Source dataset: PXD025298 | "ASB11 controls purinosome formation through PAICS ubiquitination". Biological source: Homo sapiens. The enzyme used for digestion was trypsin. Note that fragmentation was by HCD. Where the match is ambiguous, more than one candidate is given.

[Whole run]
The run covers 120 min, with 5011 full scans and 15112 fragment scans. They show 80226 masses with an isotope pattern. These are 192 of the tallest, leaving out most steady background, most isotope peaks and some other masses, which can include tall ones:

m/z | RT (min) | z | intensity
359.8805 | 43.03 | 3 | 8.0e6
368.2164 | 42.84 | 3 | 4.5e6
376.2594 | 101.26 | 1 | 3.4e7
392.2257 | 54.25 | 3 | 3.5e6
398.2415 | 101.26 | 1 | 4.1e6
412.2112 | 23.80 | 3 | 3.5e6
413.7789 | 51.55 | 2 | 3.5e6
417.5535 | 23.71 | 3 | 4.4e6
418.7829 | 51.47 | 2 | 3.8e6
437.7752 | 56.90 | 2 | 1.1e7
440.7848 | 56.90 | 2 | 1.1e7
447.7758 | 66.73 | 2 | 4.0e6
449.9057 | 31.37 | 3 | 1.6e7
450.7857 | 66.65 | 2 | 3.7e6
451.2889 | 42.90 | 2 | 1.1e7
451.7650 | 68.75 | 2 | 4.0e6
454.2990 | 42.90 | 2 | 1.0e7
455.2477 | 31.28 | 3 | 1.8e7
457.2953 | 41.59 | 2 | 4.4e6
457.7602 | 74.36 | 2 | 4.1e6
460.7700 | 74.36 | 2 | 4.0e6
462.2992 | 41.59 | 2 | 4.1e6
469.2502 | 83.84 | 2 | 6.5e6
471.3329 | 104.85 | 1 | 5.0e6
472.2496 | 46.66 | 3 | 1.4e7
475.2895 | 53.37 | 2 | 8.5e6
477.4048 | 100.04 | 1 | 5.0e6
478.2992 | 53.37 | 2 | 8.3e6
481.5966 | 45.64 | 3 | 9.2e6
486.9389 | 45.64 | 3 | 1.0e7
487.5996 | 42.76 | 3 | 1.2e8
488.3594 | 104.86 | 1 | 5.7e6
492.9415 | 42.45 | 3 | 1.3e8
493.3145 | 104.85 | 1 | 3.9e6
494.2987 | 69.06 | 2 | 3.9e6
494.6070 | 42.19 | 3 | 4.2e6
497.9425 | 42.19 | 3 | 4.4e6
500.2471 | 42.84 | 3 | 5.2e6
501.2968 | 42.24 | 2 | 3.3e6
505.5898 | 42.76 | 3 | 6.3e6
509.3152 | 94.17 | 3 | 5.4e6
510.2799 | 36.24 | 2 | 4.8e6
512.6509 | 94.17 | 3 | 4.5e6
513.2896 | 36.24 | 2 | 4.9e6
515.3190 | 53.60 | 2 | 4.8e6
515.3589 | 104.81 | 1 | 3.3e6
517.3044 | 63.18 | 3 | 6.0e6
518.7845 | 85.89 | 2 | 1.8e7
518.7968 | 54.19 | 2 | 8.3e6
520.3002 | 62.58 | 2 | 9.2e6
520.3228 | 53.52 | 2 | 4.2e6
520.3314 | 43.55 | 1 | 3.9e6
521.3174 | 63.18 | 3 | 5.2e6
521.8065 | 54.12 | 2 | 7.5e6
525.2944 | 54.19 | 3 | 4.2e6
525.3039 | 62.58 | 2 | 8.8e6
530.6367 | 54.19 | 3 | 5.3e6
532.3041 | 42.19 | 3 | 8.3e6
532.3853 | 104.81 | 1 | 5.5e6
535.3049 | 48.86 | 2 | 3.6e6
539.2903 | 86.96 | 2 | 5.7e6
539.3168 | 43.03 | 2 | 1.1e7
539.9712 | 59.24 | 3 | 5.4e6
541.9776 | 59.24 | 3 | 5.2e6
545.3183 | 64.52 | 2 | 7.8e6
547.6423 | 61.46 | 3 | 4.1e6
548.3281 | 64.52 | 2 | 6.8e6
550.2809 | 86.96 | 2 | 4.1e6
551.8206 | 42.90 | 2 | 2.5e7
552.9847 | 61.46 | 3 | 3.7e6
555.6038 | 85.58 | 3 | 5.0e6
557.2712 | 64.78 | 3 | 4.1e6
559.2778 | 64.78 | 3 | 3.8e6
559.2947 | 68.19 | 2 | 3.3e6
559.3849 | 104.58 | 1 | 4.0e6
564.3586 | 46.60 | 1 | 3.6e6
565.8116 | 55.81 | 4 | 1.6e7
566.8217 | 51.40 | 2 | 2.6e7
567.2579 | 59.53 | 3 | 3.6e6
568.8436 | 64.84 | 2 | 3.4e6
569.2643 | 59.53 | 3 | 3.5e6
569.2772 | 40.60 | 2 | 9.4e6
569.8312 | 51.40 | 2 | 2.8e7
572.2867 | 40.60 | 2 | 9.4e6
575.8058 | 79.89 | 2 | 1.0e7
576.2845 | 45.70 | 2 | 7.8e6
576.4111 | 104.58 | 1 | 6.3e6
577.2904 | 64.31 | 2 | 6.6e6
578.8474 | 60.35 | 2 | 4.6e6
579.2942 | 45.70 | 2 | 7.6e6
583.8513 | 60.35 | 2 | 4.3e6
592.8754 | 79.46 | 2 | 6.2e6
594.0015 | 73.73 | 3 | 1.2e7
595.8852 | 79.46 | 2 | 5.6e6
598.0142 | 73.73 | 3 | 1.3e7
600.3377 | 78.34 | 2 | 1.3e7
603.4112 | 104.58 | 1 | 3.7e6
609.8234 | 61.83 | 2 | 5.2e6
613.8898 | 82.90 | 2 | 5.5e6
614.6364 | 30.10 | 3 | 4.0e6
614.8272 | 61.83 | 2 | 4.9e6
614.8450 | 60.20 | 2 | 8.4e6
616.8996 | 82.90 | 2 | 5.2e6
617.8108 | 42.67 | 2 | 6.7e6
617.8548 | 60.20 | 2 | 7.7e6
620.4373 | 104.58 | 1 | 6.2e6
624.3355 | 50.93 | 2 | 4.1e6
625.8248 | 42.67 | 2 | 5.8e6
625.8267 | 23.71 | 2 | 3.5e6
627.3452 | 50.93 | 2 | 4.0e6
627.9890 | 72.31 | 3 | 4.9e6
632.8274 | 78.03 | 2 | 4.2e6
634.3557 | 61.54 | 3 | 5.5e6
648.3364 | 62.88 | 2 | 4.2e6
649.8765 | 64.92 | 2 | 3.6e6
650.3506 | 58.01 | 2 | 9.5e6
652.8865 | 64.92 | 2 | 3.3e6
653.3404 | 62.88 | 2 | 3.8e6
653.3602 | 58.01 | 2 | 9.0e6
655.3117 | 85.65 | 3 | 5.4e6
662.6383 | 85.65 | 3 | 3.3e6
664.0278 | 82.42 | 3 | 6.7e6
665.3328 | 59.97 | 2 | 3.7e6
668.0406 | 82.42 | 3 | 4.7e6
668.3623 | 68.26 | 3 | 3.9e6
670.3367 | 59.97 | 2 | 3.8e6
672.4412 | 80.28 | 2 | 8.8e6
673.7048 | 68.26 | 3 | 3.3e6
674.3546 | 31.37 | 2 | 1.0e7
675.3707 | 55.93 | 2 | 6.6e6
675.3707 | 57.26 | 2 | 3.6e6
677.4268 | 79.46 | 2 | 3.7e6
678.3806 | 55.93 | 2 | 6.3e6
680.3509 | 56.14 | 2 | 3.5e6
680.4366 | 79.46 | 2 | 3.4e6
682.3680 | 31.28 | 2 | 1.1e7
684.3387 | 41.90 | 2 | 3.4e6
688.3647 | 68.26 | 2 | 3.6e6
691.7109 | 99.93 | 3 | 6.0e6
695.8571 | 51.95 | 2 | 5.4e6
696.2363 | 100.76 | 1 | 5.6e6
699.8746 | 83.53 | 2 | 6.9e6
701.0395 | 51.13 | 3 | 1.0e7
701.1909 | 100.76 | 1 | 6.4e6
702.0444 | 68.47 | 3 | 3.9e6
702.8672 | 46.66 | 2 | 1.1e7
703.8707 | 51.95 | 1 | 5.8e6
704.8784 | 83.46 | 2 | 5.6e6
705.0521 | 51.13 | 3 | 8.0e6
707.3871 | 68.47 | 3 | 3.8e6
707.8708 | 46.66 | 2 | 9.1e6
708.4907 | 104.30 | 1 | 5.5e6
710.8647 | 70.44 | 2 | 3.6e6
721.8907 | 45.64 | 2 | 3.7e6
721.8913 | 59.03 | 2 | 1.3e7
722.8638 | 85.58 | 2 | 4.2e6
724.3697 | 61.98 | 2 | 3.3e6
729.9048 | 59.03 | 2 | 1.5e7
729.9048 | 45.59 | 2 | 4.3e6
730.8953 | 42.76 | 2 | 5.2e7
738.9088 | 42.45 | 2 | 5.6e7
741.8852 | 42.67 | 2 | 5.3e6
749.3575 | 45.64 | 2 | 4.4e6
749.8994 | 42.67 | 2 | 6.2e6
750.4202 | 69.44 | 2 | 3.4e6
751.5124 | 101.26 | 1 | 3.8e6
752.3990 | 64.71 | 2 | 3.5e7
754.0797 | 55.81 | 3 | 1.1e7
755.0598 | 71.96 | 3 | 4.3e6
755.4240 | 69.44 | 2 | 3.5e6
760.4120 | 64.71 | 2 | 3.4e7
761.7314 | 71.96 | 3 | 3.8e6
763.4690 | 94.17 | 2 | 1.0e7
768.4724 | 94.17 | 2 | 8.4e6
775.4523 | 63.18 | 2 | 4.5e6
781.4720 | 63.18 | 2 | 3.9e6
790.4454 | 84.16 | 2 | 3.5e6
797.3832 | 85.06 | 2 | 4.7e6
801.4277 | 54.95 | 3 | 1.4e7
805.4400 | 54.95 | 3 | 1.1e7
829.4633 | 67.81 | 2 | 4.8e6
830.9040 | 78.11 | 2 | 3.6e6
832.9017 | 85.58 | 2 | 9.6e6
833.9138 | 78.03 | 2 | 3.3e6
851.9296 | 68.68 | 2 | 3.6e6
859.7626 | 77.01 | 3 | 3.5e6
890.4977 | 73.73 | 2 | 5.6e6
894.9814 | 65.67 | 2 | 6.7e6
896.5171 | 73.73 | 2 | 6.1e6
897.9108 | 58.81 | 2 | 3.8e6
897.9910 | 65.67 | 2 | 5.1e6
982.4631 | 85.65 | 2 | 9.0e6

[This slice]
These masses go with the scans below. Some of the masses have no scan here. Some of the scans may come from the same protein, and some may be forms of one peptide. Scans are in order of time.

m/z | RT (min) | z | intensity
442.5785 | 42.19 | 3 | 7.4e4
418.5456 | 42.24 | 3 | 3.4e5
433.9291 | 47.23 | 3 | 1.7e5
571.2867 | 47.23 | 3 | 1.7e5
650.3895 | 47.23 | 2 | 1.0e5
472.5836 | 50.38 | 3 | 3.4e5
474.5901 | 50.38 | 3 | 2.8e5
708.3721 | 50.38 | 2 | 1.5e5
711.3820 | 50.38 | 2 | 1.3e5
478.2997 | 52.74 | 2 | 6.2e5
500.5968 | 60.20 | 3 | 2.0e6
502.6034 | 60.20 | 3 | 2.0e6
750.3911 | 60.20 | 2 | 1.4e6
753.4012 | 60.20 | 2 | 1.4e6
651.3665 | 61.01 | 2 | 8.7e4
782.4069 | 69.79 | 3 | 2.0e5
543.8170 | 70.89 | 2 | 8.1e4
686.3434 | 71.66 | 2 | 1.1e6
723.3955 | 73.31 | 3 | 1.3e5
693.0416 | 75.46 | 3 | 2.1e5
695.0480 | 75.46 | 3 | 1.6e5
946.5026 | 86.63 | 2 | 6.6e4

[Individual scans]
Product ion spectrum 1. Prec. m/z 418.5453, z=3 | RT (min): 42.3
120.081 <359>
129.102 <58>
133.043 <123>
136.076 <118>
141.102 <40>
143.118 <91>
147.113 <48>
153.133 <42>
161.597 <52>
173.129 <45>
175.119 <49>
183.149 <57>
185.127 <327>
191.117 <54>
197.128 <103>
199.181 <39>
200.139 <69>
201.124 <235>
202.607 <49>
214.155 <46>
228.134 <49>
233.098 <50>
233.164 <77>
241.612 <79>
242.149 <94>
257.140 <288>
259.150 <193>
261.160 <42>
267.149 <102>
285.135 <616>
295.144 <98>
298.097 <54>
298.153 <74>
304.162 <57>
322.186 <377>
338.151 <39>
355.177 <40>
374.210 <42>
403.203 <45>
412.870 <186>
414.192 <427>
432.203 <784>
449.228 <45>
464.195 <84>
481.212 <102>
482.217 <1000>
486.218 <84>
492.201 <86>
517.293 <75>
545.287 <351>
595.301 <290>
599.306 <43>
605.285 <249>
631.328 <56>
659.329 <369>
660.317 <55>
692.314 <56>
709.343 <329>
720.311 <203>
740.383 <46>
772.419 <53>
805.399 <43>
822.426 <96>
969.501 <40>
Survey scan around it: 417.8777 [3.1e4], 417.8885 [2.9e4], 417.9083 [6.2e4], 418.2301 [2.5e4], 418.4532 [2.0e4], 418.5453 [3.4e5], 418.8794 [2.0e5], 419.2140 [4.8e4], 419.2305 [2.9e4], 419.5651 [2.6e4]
Ions assigned: 120.081: immonium F | 133.043: immonium C(cam) | 161.597: y2^2 | 185.127: y1 | 200.139: int. IN-CO | 228.134: int. IN | 233.098: y3-NH3^2 | 233.164: int. FI-CO | 241.612: y3^2 | 257.140: a2 | 261.160: int. FI | 267.149: int. FF-CO | 285.135: b2 | 295.144: int. FF | 298.097: int. C(cam)H | 298.153: y4^2 | 322.186: y2 | 355.177: y5^2 | 403.203: y6-NH3^2 | 412.870: precursor-NH3^3 | 414.192: b3-H2O | 432.203: b3 | 482.217: y3 | 517.293: a4 | 545.287: b4 | 595.301: y4 | 631.328: a5 | 659.329: b5 | 692.314: y5-NH3 | 709.343: y5 | 772.419: b6 | 805.399: y6-NH3 | 822.426: y6 | 969.501: y7
Possible sequences:
1. HFFINIC(cam)HR(+10): firm, 99%
From: Cation-independent mannose-6-phosphate receptor (IGF2R, P11717)

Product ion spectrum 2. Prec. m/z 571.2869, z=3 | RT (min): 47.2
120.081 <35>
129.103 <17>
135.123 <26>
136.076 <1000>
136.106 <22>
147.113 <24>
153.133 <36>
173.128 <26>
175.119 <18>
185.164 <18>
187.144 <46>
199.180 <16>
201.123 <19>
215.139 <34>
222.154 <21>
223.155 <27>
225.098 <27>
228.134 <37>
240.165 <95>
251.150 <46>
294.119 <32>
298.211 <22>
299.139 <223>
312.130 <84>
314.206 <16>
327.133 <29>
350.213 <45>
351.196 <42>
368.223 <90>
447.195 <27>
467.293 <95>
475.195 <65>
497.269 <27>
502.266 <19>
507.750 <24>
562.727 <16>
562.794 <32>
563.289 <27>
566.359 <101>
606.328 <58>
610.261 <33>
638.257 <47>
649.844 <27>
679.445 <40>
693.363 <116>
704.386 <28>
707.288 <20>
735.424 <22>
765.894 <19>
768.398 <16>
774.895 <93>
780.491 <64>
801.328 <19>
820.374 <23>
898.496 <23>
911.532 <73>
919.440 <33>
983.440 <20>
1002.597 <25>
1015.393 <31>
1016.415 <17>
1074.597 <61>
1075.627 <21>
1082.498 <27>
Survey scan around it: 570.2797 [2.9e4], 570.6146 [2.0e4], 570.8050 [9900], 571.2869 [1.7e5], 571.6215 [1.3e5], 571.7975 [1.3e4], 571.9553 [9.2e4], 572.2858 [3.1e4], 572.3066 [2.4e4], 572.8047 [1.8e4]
Ions assigned: 135.123: y1-H2O | 136.076: immonium Y | 136.106: y1-NH3 | 153.133: y1 | 187.144: int. TL-CO | 215.139: int. TL | 222.154: y2-H2O | 225.098: int. SH | 228.134: int. VQ | 240.165: y2 | 294.119: int. SSH-H2O | 299.139: a2 | 312.130: int. SSH | 314.206: int. TLV | 327.133: b2 | 350.213: y3-H2O | 351.196: y3-NH3 | 368.223: y3 | 467.293: y4 | 475.195: int. YSSH | 566.359: y5 | 606.328: y10^2 | 610.261: a5 | 638.257: b5 | 649.844: y11^2 | 679.445: y6 | 693.363: y12^2 | 765.894: y13-H2O^2 | 774.895: y13^2 | 780.491: y7 | 911.532: y8 | 1015.393: b8-H2O | 1074.597: y9
Possible sequences:
1. YYSSHYMTLVVQSK(+6): firm, 99%
From: Nardilysin (NRDC, O43847)

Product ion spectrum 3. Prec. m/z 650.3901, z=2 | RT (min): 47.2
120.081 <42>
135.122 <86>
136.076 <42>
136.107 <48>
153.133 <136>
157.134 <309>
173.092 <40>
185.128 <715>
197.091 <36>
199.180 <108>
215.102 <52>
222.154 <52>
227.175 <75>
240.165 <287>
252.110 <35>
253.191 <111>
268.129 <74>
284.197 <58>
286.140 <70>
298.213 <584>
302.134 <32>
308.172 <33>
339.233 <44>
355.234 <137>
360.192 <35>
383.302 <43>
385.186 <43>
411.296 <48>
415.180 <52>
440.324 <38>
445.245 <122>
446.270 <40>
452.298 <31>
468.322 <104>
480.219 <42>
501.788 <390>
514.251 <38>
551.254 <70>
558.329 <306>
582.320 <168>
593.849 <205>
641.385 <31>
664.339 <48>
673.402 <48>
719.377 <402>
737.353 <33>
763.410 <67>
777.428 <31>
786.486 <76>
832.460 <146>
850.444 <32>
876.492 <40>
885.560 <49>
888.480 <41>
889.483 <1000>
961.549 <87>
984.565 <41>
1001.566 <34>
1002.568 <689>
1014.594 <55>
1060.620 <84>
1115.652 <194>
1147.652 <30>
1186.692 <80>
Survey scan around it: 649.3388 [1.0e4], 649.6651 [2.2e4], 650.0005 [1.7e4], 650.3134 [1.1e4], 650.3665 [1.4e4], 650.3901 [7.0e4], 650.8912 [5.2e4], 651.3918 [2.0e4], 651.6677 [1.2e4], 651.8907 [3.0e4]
Ions assigned: 135.122: y1-H2O | 136.107: y1-NH3 | 153.133: y1 | 157.134: a2 | 185.128: b2 | 199.180: int. IL-CO | 222.154: y2-H2O | 227.175: int. IL | 240.165: y2 | 252.110: int. HN | 284.197: int. ILG | 298.213: b3 | 308.172: int. GIH | 339.233: y3 | 355.234: int. AILG | 360.192: y6^2 | 383.302: a4 | 411.296: b4 | 440.324: a5 | 445.245: y8^2 | 468.322: b5 | 480.219: int. HNEV | 501.788: y9^2 | 558.329: y10^2 | 582.320: y5 | 593.849: y11^2 | 641.385: precursor-H2O^2 | 719.377: y6 | 832.460: y7 | 889.483: y8 | 961.549: b9 | 984.565: y9-H2O | 1002.568: y9 | 1060.620: b10 | 1115.652: y10 | 1147.652: b11 | 1186.692: y11
Possible sequences:
1. LAILGIHNEVSK(+6): firm, 99%
From: Alpha-actinin-1 (ACTN1, P12814)

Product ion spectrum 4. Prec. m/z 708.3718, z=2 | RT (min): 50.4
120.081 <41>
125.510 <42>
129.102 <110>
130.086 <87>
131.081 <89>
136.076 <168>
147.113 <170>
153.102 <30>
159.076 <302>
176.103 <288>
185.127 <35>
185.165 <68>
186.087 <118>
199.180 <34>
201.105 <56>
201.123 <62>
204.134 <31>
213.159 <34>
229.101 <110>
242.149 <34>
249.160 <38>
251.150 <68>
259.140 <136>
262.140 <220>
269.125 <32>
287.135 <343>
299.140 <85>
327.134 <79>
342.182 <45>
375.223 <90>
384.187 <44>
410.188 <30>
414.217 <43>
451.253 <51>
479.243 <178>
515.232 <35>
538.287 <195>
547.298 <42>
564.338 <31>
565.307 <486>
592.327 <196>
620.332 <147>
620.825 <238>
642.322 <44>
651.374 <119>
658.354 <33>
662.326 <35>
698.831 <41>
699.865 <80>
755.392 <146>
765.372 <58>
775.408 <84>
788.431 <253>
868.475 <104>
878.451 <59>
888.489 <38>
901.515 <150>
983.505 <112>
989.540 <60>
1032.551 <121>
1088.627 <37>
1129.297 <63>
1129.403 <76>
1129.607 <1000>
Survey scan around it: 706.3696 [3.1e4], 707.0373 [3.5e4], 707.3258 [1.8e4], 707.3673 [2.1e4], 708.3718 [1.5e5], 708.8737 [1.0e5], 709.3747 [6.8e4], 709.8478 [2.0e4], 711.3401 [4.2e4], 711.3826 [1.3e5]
Ions assigned: 129.102: y1-H2O | 130.086: y1-NH3 | 131.081: a2 | 136.076: immonium Y | 147.113: y1 | 159.076: b2 | 186.087: int. GQ | 201.105: int. PM-CO | 229.101: int. PM | 251.150: int. IH | 259.140: a3 | 262.140: y2 | 269.125: b3-H2O | 287.135: b3 | 342.182: int. PMI | 375.223: y3 | 384.187: b4 | 414.217: int. HIY | 479.243: int. PMIH | 515.232: b5 | 538.287: y4 | 565.307: y9^2 | 592.327: int. PMIHI | 620.332: y10-H2O^2 | 620.825: y10-NH3^2 | 651.374: y5 | 755.392: int. PMIHIY | 765.372: b7 | 788.431: y6 | 878.451: b8 | 901.515: y7 | 1032.551: y8 | 1129.607: y9
Possible sequences:
1. TGQPMIHIYLDK: firm, 99%
From: RNA-binding protein EWS (EWSR1, Q01844)

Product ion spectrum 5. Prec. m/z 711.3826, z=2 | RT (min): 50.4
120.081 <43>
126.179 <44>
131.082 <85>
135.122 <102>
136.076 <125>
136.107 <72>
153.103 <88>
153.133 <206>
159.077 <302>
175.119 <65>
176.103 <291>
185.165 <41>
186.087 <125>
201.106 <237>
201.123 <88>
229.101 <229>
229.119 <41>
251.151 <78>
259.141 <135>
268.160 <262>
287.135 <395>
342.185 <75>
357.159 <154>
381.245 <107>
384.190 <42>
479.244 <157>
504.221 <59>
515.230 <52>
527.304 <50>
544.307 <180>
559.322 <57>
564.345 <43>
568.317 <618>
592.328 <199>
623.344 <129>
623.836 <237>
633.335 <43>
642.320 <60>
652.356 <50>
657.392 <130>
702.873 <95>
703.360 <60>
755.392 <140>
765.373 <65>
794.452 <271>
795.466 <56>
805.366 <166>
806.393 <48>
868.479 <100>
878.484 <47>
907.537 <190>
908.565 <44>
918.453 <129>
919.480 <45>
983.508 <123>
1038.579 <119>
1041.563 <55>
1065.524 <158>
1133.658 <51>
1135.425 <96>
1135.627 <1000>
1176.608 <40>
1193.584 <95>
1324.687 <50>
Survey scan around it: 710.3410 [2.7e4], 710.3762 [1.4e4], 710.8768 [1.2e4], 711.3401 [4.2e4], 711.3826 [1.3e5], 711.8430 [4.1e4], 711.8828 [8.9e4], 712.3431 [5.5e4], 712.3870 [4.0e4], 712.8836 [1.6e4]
Compared with scan 4, this peptide measures about 6.02 Da heavier. Recurring here: scan 4's b2, b3, b4, b5 and b7. Moved by the same mass: scan 4's y1 to 153.133, y2 to 268.160, y3 to 381.245, y4 to 544.307, y5 to 657.392.
Ions assigned: 131.082: a2 | 135.122: y1-H2O | 136.076: immonium Y | 136.107: y1-NH3 | 153.133: y1 | 159.077: b2 | 186.087: int. GQ | 201.106: int. PM-CO | 201.123: int. LD-CO | 229.101: int. PM | 229.119: int. LD | 251.151: int. IH | 259.141: a3 | 268.160: y2 | 287.135: b3 | 342.185: int. PMI | 357.159: int. QPM | 381.245: y3 | 384.190: b4 | 479.244: int. PMIH | 515.230: b5 | 527.304: int. IHIY | 544.307: y4 | 568.317: y9^2 | 592.328: int. PMIHI | 623.344: y10-H2O^2 | 623.836: y10-NH3^2 | 657.392: y5 | 702.873: precursor-NH3^2 | 755.392: int. PMIHIY | 765.373: b7 | 794.452: y6 | 795.466: y6+i | 907.537: y7 | 1038.579: y8 | 1135.627: y9
Possible sequences:
1. TGQPMIHIYLDK(+6): firm, 99%
From: RNA-binding protein EWS (EWSR1, Q01844)

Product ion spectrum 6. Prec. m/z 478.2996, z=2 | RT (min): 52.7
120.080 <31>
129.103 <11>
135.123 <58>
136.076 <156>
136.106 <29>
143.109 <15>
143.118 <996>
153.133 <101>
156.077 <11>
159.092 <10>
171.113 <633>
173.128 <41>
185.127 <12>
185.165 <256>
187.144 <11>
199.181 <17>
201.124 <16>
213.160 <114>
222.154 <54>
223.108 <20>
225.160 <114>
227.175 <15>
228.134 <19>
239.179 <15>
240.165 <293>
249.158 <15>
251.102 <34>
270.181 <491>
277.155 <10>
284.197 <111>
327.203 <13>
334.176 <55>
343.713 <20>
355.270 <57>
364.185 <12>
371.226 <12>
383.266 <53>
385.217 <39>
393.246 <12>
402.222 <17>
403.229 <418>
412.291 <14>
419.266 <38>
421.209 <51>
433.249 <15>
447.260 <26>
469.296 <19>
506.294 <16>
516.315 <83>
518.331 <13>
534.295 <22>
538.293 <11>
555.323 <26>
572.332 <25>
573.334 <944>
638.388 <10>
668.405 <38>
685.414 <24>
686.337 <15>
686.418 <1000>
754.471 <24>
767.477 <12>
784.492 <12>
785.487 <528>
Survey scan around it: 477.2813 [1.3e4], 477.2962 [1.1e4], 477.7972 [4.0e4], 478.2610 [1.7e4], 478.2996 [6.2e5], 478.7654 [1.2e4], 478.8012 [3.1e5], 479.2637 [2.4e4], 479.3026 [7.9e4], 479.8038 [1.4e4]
Ions assigned: 135.123: y1-H2O | 136.076: immonium Y | 136.106: y1-NH3 | 143.118: a2 | 153.133: y1 | 171.113: b2 | 185.165: int. LV-CO | 213.160: int. LV | 222.154: y2-H2O | 223.108: int. YS-CO | 240.165: y2 | 249.158: int. IY-CO | 251.102: int. YS | 270.181: b3 | 277.155: int. IY | 284.197: int. LGI | 334.176: int. GIY | 343.713: y6^2 | 355.270: a4 | 364.185: int. IYS | 383.266: b4 | 385.217: y3-H2O | 393.246: y7^2 | 403.229: y3 | 421.209: int. GIYS | 447.260: int. LGIY | 469.296: precursor-H2O^2 | 516.315: y4 | 555.323: y5-H2O | 573.334: y5 | 668.405: y6-H2O | 686.418: y6 | 767.477: y7-H2O | 785.487: y7
Possible sequences:
1. GLVLGIYSK(+6): firm, 99%
From: Cytosol aminopeptidase (LAP3, P28838)

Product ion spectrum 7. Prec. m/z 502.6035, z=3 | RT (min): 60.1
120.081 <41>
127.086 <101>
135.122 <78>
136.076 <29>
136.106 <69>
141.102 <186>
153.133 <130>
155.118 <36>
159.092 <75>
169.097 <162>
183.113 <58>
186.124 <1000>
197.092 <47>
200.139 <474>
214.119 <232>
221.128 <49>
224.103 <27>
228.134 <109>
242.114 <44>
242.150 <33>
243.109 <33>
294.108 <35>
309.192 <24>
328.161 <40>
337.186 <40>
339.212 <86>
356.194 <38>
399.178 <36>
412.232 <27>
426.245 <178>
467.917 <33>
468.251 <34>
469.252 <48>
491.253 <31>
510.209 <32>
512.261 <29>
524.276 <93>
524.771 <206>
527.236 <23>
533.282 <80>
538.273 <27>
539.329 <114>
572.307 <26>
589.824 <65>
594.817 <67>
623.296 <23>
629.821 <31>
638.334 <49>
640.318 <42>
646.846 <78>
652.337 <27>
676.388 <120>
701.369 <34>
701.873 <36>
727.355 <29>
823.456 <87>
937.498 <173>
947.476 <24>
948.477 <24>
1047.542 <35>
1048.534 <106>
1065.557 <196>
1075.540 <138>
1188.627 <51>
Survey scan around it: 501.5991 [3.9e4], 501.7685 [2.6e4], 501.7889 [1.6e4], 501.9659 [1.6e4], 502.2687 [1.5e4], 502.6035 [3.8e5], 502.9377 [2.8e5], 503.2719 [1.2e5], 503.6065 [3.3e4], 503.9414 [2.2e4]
Ions assigned: 120.081: immonium F | 135.122: y1-H2O | 136.106: y1-NH3 | 153.133: y1 | 159.092: immonium W | 186.124: a2 | 197.092: b2-NH3 | 200.139: int. NI-CO | 214.119: b2 | 228.134: int. NI | 242.150: int. IQ | 243.109: int. QN | 328.161: b3 | 339.212: y2 | 356.194: int. NIQ | 399.178: int. NFH | 412.232: y6^2 | 426.245: y3 | 469.252: y7^2 | 512.261: int. NFHI | 524.276: y8-H2O^2 | 524.771: y8-NH3^2 | 527.236: int. QNFH | 533.282: y8^2 | 539.329: y4 | 589.824: y9^2 | 638.334: y10-NH3^2 | 646.846: y10^2 | 676.388: y5 | 823.456: y6 | 937.498: y7 | 1047.542: y8-H2O | 1048.534: y8-NH3 | 1065.557: y8
Possible sequences:
1. NVNIQNFHISWK(+6): firm, 99%
From: Alpha-actinin-1 (ACTN1, P12814)

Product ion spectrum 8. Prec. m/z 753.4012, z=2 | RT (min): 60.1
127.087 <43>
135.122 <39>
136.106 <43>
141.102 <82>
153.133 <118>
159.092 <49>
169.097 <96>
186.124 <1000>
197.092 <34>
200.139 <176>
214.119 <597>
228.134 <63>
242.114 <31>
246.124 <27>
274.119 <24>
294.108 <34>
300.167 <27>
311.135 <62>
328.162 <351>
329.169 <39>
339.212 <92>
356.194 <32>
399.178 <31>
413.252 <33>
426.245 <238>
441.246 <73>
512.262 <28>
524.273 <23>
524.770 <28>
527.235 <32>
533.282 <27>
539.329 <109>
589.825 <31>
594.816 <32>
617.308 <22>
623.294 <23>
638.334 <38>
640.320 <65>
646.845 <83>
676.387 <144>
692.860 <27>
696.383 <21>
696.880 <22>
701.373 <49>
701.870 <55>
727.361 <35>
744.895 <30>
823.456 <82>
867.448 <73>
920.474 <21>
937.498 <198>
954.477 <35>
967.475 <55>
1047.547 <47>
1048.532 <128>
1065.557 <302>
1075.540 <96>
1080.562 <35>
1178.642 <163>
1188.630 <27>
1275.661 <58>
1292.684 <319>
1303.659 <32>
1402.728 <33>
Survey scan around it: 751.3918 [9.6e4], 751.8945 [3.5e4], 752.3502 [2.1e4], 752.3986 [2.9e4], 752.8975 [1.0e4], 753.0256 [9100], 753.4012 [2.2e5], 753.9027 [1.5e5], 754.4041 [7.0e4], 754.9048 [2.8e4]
The same neutral mass as scan 7, in a different charge state and at about the same time. Shared peaks include that scan's y4, y5, y6, y7, y8, y8^2, y9^2 and y10^2.
Ions assigned: 135.122: y1-H2O | 136.106: y1-NH3 | 153.133: y1 | 159.092: immonium W | 186.124: a2 | 197.092: b2-NH3 | 200.139: int. NI-CO | 214.119: b2 | 228.134: int. NI | 246.124: int. SW-CO | 274.119: int. SW | 300.167: a3 | 311.135: b3-NH3 | 328.162: b3 | 329.169: b3+i | 339.212: y2 | 356.194: int. NIQ | 399.178: int. NFH | 413.252: a4 | 426.245: y3 | 441.246: b4 | 512.262: int. NFHI | 524.273: y8-H2O^2 | 524.770: y8-NH3^2 | 527.235: int. QNFH | 533.282: y8^2 | 539.329: y4 | 589.825: y9^2 | 638.334: y10-NH3^2 | 646.845: y10^2 | 676.387: y5 | 696.383: y11^2 | 696.880: y11^2+i | 744.895: precursor-NH3^2 | 823.456: y6 | 920.474: y7-NH3 | 937.498: y7 | 967.475: b8 | 1047.547: y8-H2O | 1048.532: y8-NH3 | 1065.557: y8 | 1080.562: b9 | 1178.642: y9 | 1275.661: y10-NH3 | 1292.684: y10
Possible sequences:
1. NVNIQNFHISWK(+6): firm, 99%
From: Alpha-actinin-1 (ACTN1, P12814)

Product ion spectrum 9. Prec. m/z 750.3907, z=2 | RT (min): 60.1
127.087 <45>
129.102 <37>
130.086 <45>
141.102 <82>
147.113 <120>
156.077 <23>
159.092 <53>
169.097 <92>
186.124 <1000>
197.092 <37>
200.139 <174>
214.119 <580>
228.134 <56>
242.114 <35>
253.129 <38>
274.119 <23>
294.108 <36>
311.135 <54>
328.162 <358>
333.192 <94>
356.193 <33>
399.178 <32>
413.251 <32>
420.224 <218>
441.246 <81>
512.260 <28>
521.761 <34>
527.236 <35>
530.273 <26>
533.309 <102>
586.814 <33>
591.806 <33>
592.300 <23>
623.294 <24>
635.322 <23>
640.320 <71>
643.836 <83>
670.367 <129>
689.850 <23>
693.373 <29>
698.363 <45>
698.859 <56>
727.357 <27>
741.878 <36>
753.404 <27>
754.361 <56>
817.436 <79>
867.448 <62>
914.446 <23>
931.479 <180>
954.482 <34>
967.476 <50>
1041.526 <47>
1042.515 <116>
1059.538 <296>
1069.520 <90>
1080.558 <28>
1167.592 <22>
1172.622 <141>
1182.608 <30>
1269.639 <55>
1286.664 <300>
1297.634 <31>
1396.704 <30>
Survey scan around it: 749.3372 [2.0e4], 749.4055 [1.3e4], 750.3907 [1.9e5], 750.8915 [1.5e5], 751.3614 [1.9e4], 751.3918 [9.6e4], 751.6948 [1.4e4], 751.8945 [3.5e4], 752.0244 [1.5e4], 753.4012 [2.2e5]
Compared with scan 8, the neutral mass is about 6.02 Da lighter. Shared peaks include that scan's b2, b3, b4, b8 and b9. Shifted by that mass: that scan's y1 to 147.113, y2 to 333.192, y3 to 420.224, y4 to 533.309, y5 to 670.367.
Ions assigned: 129.102: y1-H2O | 130.086: y1-NH3 | 147.113: y1 | 159.092: immonium W | 186.124: a2 | 197.092: b2-NH3 | 200.139: int. NI-CO | 214.119: b2 | 228.134: int. NI | 274.119: int. SW | 311.135: b3-NH3 | 328.162: b3 | 333.192: y2 | 356.193: int. NIQ | 399.178: int. NFH | 413.251: a4 | 420.224: y3 | 441.246: b4 | 512.260: int. NFHI | 521.761: y8-NH3^2 | 527.236: int. QNFH | 530.273: y8^2 | 533.309: y4 | 586.814: y9^2 | 635.322: y10-NH3^2 | 643.836: y10^2 | 670.367: y5 | 693.373: y11^2 | 741.878: precursor-NH3^2 | 817.436: y6 | 914.446: y7-NH3 | 931.479: y7 | 967.476: b8 | 1041.526: y8-H2O | 1042.515: y8-NH3 | 1059.538: y8 | 1080.558: b9 | 1167.592: b10 | 1172.622: y9 | 1269.639: y10-NH3 | 1286.664: y10
Possible sequences:
1. NVNIQNFHISWK: firm, 99%
From: Alpha-actinin-1 (ACTN1, P12814)

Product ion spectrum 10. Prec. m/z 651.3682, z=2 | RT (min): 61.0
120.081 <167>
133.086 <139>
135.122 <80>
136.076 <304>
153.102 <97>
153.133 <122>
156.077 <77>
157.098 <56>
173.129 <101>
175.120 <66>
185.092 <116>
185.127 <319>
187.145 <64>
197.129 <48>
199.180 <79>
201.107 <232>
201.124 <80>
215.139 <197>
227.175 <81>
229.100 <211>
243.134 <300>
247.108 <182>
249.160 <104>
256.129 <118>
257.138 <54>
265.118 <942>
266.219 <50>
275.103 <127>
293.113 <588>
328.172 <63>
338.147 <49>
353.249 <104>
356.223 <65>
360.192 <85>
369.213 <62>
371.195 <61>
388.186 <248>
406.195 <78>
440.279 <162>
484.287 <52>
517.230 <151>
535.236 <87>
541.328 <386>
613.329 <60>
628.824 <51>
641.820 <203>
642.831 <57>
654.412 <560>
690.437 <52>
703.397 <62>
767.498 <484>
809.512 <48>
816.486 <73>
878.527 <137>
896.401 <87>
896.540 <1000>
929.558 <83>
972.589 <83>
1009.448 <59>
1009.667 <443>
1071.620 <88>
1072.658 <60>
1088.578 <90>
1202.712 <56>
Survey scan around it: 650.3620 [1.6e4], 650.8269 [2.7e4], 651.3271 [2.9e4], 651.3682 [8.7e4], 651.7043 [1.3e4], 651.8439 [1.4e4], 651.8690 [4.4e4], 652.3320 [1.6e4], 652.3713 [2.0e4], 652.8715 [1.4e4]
Ions assigned: 135.122: y1-H2O | 136.076: immonium Y | 153.133: y1 | 173.129: int. SI-CO | 187.145: int. IT-CO | 197.129: int. IT-H2O | 199.180: int. II-CO | 201.124: int. SI | 215.139: int. IT | 227.175: int. II | 243.134: int. IE | 265.118: a2 | 266.219: y2 | 275.103: b2-H2O | 293.113: b2 | 353.249: y3 | 356.223: int. IEI | 388.186: b3-H2O | 406.195: b3 | 440.279: y4 | 517.230: b4-H2O | 535.236: b4 | 541.328: y5 | 654.412: y6 | 767.498: y7 | 878.527: y8-H2O | 896.540: y8
Possible sequences:
1. EYIEIITSSIK(+6): firm, 99%
From: Protein BRICK1 (BRK1, Q8WUW1)

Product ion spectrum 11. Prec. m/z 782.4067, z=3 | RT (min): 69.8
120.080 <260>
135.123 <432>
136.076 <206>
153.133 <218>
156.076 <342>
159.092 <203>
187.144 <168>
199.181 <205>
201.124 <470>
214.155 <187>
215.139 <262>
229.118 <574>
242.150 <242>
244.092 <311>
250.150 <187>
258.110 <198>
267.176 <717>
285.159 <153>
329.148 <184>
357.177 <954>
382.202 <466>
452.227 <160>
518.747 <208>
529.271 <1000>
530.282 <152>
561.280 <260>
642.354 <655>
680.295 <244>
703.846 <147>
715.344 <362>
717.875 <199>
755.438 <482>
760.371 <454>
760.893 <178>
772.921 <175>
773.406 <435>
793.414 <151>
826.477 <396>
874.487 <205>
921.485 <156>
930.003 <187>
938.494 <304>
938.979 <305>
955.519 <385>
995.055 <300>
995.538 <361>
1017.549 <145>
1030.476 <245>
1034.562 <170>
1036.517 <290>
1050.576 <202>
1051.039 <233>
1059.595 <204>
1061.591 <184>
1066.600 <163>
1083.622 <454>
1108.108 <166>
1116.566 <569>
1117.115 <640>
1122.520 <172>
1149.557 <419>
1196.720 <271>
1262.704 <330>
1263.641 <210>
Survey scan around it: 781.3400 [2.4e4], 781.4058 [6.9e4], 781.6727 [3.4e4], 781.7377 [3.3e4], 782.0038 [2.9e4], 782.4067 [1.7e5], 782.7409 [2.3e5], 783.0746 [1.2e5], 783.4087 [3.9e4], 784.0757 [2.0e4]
Ions assigned: 120.080: immonium F | 135.123: y1-H2O | 153.133: y1 | 201.124: a2 | 214.155: int. QL-CO | 229.118: b2 | 242.150: int. QL | 244.092: int. DQ | 250.150: y2-NH3 | 258.110: int. QE | 267.176: y2 | 329.148: int. QEA | 357.177: b3 | 382.202: y3 | 529.271: y4 | 530.282: y4+i | 642.354: y5 | 755.438: y6 | 760.371: b13^2 | 826.477: y7 | 955.519: y8 | 1116.566: y19^2 | 1149.557: b10
Possible sequences:
1. IDQLEGDHQLIQEALIFDNK(+6): firm, 99%
From: Alpha-actinin-1 (ACTN1, P12814)

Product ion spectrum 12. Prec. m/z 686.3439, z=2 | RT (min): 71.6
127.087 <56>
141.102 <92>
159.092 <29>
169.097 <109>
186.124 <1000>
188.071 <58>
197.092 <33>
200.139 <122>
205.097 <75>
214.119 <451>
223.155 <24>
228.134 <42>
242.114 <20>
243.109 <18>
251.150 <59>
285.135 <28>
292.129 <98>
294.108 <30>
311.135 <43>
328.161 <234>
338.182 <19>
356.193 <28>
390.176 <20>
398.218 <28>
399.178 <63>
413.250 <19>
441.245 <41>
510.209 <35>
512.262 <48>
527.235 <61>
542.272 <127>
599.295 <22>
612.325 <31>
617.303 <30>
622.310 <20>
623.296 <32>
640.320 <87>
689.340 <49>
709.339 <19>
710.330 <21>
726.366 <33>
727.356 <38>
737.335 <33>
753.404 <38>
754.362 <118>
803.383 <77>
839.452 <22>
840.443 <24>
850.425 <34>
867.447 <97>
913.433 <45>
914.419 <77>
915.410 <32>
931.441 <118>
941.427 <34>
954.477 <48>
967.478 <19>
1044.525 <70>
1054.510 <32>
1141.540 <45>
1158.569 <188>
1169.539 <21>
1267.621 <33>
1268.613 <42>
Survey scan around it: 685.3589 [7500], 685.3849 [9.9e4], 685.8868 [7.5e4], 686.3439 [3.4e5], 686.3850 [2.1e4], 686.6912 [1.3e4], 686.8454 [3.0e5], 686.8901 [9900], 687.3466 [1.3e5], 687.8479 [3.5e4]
Relative to scan 9, the neutral mass is about 128.09 Da lighter. Recurring here: that scan's b2, b3, b4 and b8. Moved by the same mass: that scan's y2 to 205.097 (y1 here), y3 to 292.129 (y2 here), y5 to 542.272 (y4 here), y6 to 689.340 (y5 here), y7 to 803.383 (y6 here).
Ions assigned: 159.092: immonium W | 186.124: a2 | 197.092: b2-NH3 | 200.139: int. NI-CO | 205.097: y1 | 214.119: b2 | 223.155: int. HI-CO | 228.134: int. NI | 243.109: int. QN | 251.150: int. HI | 285.135: int. FH | 292.129: y2 | 311.135: b3-NH3 | 328.161: b3 | 338.182: int. HIS | 356.193: int. NIQ | 390.176: int. QNF | 398.218: int. FHI | 399.178: int. NFH | 413.250: a4 | 441.245: b4 | 512.262: int. NFHI | 527.235: int. QNFH | 542.272: y4 | 689.340: y5 | 803.383: y6 | 913.433: y7-H2O | 914.419: y7-NH3 | 915.410: y7-NH3+i | 931.441: y7 | 967.478: b8 | 1044.525: y8 | 1141.540: y9-NH3 | 1158.569: y9
Possible sequences:
1. NVNIQNFHISW: firm, 99%
From: Alpha-actinin-1 (ACTN1, P12814)

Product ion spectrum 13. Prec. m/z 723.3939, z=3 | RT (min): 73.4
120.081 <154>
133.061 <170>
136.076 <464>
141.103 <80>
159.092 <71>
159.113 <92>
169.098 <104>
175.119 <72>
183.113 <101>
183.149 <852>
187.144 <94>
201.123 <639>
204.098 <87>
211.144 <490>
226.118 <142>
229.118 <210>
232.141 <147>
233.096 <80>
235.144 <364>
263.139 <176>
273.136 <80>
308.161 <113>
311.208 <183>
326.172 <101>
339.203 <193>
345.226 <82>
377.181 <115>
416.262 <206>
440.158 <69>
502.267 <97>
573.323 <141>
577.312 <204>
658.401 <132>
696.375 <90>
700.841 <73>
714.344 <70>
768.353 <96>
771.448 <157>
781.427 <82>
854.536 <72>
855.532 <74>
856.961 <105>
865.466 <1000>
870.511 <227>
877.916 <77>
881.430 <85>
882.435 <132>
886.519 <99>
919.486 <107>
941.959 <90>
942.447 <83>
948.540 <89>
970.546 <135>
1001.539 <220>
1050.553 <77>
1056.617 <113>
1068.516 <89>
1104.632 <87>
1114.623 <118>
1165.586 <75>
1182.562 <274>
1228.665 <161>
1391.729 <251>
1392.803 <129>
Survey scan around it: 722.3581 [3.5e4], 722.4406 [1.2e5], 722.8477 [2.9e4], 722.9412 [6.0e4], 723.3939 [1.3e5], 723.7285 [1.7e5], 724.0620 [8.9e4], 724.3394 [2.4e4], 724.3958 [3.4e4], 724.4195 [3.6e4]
Ions assigned: 136.076: immonium Y | 141.103: int. PA-CO | 169.098: int. PA | 175.119: y1 | 183.149: int. PL-CO | 201.123: a2 | 211.144: int. PL | 226.118: int. PAG | 229.118: b2 | 232.141: y2 | 308.161: b3-H2O | 326.172: b3 | 339.203: int. LPAG | 345.226: y3 | 416.262: y4 | 502.267: int. PAGIY | 658.401: y5 | 696.375: y11^2 | 781.427: y13^2 | 856.961: y15-NH3^2 | 865.466: y15^2 | 886.519: y7 | 1001.539: y8 | 1114.623: y9 | 1228.665: y10 | 1391.729: y11
Possible sequences:
1. EVPLPAGIYNLDDLK(gg)ALGR: firm, 99%
From: General transcription and DNA repair factor IIH helicase subunit XPD (ERCC2, P18074)

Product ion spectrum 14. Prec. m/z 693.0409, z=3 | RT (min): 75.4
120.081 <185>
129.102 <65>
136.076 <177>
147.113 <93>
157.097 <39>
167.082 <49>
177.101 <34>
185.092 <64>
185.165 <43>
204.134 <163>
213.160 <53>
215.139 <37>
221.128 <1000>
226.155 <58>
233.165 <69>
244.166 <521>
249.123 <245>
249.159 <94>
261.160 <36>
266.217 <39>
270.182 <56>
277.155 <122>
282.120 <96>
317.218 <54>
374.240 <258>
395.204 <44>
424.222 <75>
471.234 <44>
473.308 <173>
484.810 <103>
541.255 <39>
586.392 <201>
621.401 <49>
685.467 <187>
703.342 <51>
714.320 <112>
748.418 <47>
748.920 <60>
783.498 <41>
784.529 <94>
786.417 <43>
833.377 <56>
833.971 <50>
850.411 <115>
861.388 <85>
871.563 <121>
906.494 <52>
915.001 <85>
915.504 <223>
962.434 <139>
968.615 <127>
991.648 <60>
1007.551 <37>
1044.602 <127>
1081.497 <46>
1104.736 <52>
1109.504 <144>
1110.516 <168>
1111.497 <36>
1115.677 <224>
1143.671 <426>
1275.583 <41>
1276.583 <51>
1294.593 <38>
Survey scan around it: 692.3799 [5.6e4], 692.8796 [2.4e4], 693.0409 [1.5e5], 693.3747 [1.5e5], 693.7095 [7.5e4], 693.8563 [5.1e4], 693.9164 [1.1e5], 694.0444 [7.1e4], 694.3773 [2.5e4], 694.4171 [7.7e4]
Ions assigned: 120.081: immonium F | 129.102: y1-H2O | 136.076: immonium Y | 147.113: y1 | 157.097: int. VG | 167.082: int. PS-H2O | 185.092: int. PS | 185.165: int. VL-CO | 204.134: y2 | 213.160: int. VL | 221.128: a2 | 249.123: b2 | 270.182: int. LVG | 317.218: y3 | 374.240: y4 | 471.234: int. YGLH | 473.308: y5 | 484.810: y10^2 | 586.392: y6 | 685.467: y7 | 748.418: y14^2 | 748.920: y14^2+i | 784.529: y8 | 871.563: y9 | 906.494: y17-NH3^2 | 915.001: y17^2 | 962.434: b8 | 968.615: y10 | 1081.497: a9 | 1109.504: b9 | 1110.516: b9+i | 1115.677: y11 | 1275.583: b11-H2O | 1276.583: b11-H2O+i
Possible sequences:
1. TFYGLHQDFPSVVLVGLGK: firm, 99%
From: Cytosol aminopeptidase (LAP3, P28838)

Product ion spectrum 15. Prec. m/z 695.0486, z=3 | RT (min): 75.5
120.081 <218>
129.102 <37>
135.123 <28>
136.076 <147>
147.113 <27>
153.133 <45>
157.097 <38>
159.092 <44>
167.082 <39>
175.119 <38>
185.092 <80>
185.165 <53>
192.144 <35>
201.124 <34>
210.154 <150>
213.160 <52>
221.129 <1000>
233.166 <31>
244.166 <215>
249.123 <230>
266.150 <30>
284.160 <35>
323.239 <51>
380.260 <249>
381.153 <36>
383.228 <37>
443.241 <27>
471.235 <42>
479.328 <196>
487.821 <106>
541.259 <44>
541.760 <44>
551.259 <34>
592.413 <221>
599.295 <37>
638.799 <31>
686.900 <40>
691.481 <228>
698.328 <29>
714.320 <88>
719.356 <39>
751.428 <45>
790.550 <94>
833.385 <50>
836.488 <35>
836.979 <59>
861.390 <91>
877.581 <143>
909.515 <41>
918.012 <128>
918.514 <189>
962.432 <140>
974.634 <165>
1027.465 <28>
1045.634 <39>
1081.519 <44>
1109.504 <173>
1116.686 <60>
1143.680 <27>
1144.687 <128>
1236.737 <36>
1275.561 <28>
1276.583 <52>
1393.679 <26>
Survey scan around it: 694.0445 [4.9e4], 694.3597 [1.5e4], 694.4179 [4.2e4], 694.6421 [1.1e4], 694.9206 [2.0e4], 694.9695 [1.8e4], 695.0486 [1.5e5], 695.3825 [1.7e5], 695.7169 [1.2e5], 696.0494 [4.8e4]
Relative to scan 14, the neutral mass is about 6.02 Da heavier. Recurring here: that scan's b2, b8 and b9. Shifted by that mass: that scan's y1 to 153.133, y2 to 210.154, y3 to 323.239, y4 to 380.260, y5 to 479.328.
Ions assigned: 120.081: immonium F | 129.102: int. VG-CO | 135.123: y1-H2O | 136.076: immonium Y | 153.133: y1 | 157.097: int. VG | 167.082: int. PS-H2O | 185.092: int. PS | 185.165: int. VL-CO | 192.144: y2-H2O | 210.154: y2 | 213.160: int. VL | 221.129: a2 | 249.123: b2 | 266.150: int. PSV-H2O | 284.160: int. PSV | 323.239: y3 | 380.260: y4 | 381.153: int. HQD | 383.228: int. PSVV | 471.235: int. YGLH | 479.328: y5 | 487.821: y10^2 | 592.413: y6 | 691.481: y7 | 719.356: b6 | 751.428: y14^2 | 790.550: y8 | 836.488: y16^2 | 836.979: y16^2+i | 877.581: y9 | 918.012: y17^2 | 918.514: y17^2+i | 962.432: b8 | 974.634: y10 | 1081.519: a9 | 1109.504: b9 | 1236.737: y12
Possible sequences:
1. TFYGLHQDFPSVVLVGLGK(+6): firm, 99%
From: Cytosol aminopeptidase (LAP3, P28838)

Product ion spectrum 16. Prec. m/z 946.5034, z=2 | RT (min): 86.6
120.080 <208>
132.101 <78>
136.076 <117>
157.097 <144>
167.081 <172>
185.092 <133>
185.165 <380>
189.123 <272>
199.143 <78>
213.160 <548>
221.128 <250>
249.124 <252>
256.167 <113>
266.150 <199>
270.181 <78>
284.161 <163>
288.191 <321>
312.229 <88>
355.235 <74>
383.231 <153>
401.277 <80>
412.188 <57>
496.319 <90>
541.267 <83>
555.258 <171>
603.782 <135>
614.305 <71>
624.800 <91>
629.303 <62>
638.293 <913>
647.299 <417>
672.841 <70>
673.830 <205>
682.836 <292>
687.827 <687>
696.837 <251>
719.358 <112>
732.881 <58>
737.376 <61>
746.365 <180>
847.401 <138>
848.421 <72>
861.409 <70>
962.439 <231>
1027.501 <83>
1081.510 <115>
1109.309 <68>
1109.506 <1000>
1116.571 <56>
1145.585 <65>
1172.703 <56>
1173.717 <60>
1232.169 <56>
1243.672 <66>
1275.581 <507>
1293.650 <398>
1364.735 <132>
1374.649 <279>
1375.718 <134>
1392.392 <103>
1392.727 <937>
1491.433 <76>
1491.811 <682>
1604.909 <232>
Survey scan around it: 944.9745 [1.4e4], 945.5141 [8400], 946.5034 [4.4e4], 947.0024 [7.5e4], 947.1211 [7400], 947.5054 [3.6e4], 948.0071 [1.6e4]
Relative to scan 14, the neutral mass is about 185.11 Da lighter. The peaks in common include scan 14's b2, b8 and b9. Moved by the same mass: that scan's y5 to 288.191 (y3 here), y6 to 401.277 (y4 here).
Ions assigned: 120.080: immonium F | 132.101: y1 | 136.076: immonium Y | 157.097: int. VG | 167.081: int. PS-H2O | 185.092: int. PS | 185.165: int. VL-CO | 189.123: y2 | 199.143: int. VV | 213.160: int. VL | 221.128: a2 | 249.124: b2 | 266.150: int. PSV-H2O | 270.181: y3-H2O | 284.161: int. PSV | 288.191: y3 | 312.229: int. VVL | 383.231: int. PSVV | 401.277: y4 | 412.188: b3 | 496.319: int. PSVVL | 555.258: b9^2 | 603.782: b10^2 | 638.293: b11-H2O^2 | 647.299: b11^2 | 687.827: b12-H2O^2 | 696.837: b12^2 | 719.358: b6 | 746.365: b13^2 | 847.401: b7 | 962.439: b8 | 1081.510: a9 | 1109.506: b9 | 1275.581: b11-H2O | 1374.649: b12-H2O
Possible sequences:
1. TFYGLHQDFPSVVLVGL: firm, 99%
From: Cytosol aminopeptidase (LAP3, P28838)

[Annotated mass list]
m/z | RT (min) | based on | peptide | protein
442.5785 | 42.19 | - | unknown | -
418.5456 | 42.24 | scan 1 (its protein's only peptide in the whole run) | HFFINIC(cam)HR(+10) | IGF2R (rests on one peptide)
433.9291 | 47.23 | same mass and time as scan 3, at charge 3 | LAILGIHNEVSK(+6) | ACTN1
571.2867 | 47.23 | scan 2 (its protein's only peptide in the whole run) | YYSSHYMTLVVQSK(+6) | NRDC (rests on one peptide)
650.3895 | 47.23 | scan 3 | LAILGIHNEVSK(+6) | ACTN1
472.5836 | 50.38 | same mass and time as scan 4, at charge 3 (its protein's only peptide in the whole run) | TGQPMIHIYLDK | EWSR1 (rests on one peptide)
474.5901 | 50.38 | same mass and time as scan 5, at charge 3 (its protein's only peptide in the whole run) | TGQPMIHIYLDK(+6) | EWSR1 (rests on one peptide)
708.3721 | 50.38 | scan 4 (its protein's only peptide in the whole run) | TGQPMIHIYLDK | EWSR1 (rests on one peptide)
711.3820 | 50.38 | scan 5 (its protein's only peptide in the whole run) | TGQPMIHIYLDK(+6) | EWSR1 (rests on one peptide)
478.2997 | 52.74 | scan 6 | GLVLGIYSK(+6) | LAP3
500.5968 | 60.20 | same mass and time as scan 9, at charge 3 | NVNIQNFHISWK | ACTN1
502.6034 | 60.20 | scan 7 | NVNIQNFHISWK(+6) | ACTN1
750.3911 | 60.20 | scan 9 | NVNIQNFHISWK | ACTN1
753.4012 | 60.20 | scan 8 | NVNIQNFHISWK(+6) | ACTN1
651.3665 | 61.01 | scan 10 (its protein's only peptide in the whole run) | EYIEIITSSIK(+6) | BRK1 (rests on one peptide)
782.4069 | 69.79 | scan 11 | IDQLEGDHQLIQEALIFDNK(+6) | ACTN1
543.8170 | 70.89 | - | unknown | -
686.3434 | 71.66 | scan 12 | NVNIQNFHISW | ACTN1
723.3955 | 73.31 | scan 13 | EVPLPAGIYNLDDLK(gg)ALGR | ERCC2
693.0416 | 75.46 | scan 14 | TFYGLHQDFPSVVLVGLGK | LAP3
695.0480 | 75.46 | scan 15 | TFYGLHQDFPSVVLVGLGK(+6) | LAP3
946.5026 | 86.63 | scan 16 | TFYGLHQDFPSVVLVGL | LAP3

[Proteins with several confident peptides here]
- Scans 3, 7, 8, 9, 11 and 12: 4 peptides of Alpha-actinin-1 (ACTN1, P12814). These scans cover residues 163-174, 566-577 and 685-704 of its 892 residues.
- Scans 6, 14, 15 and 16: 3 peptides of Cytosol aminopeptidase (LAP3, P28838). These scans cover residues 35-43 and 85-103 of its 519 residues.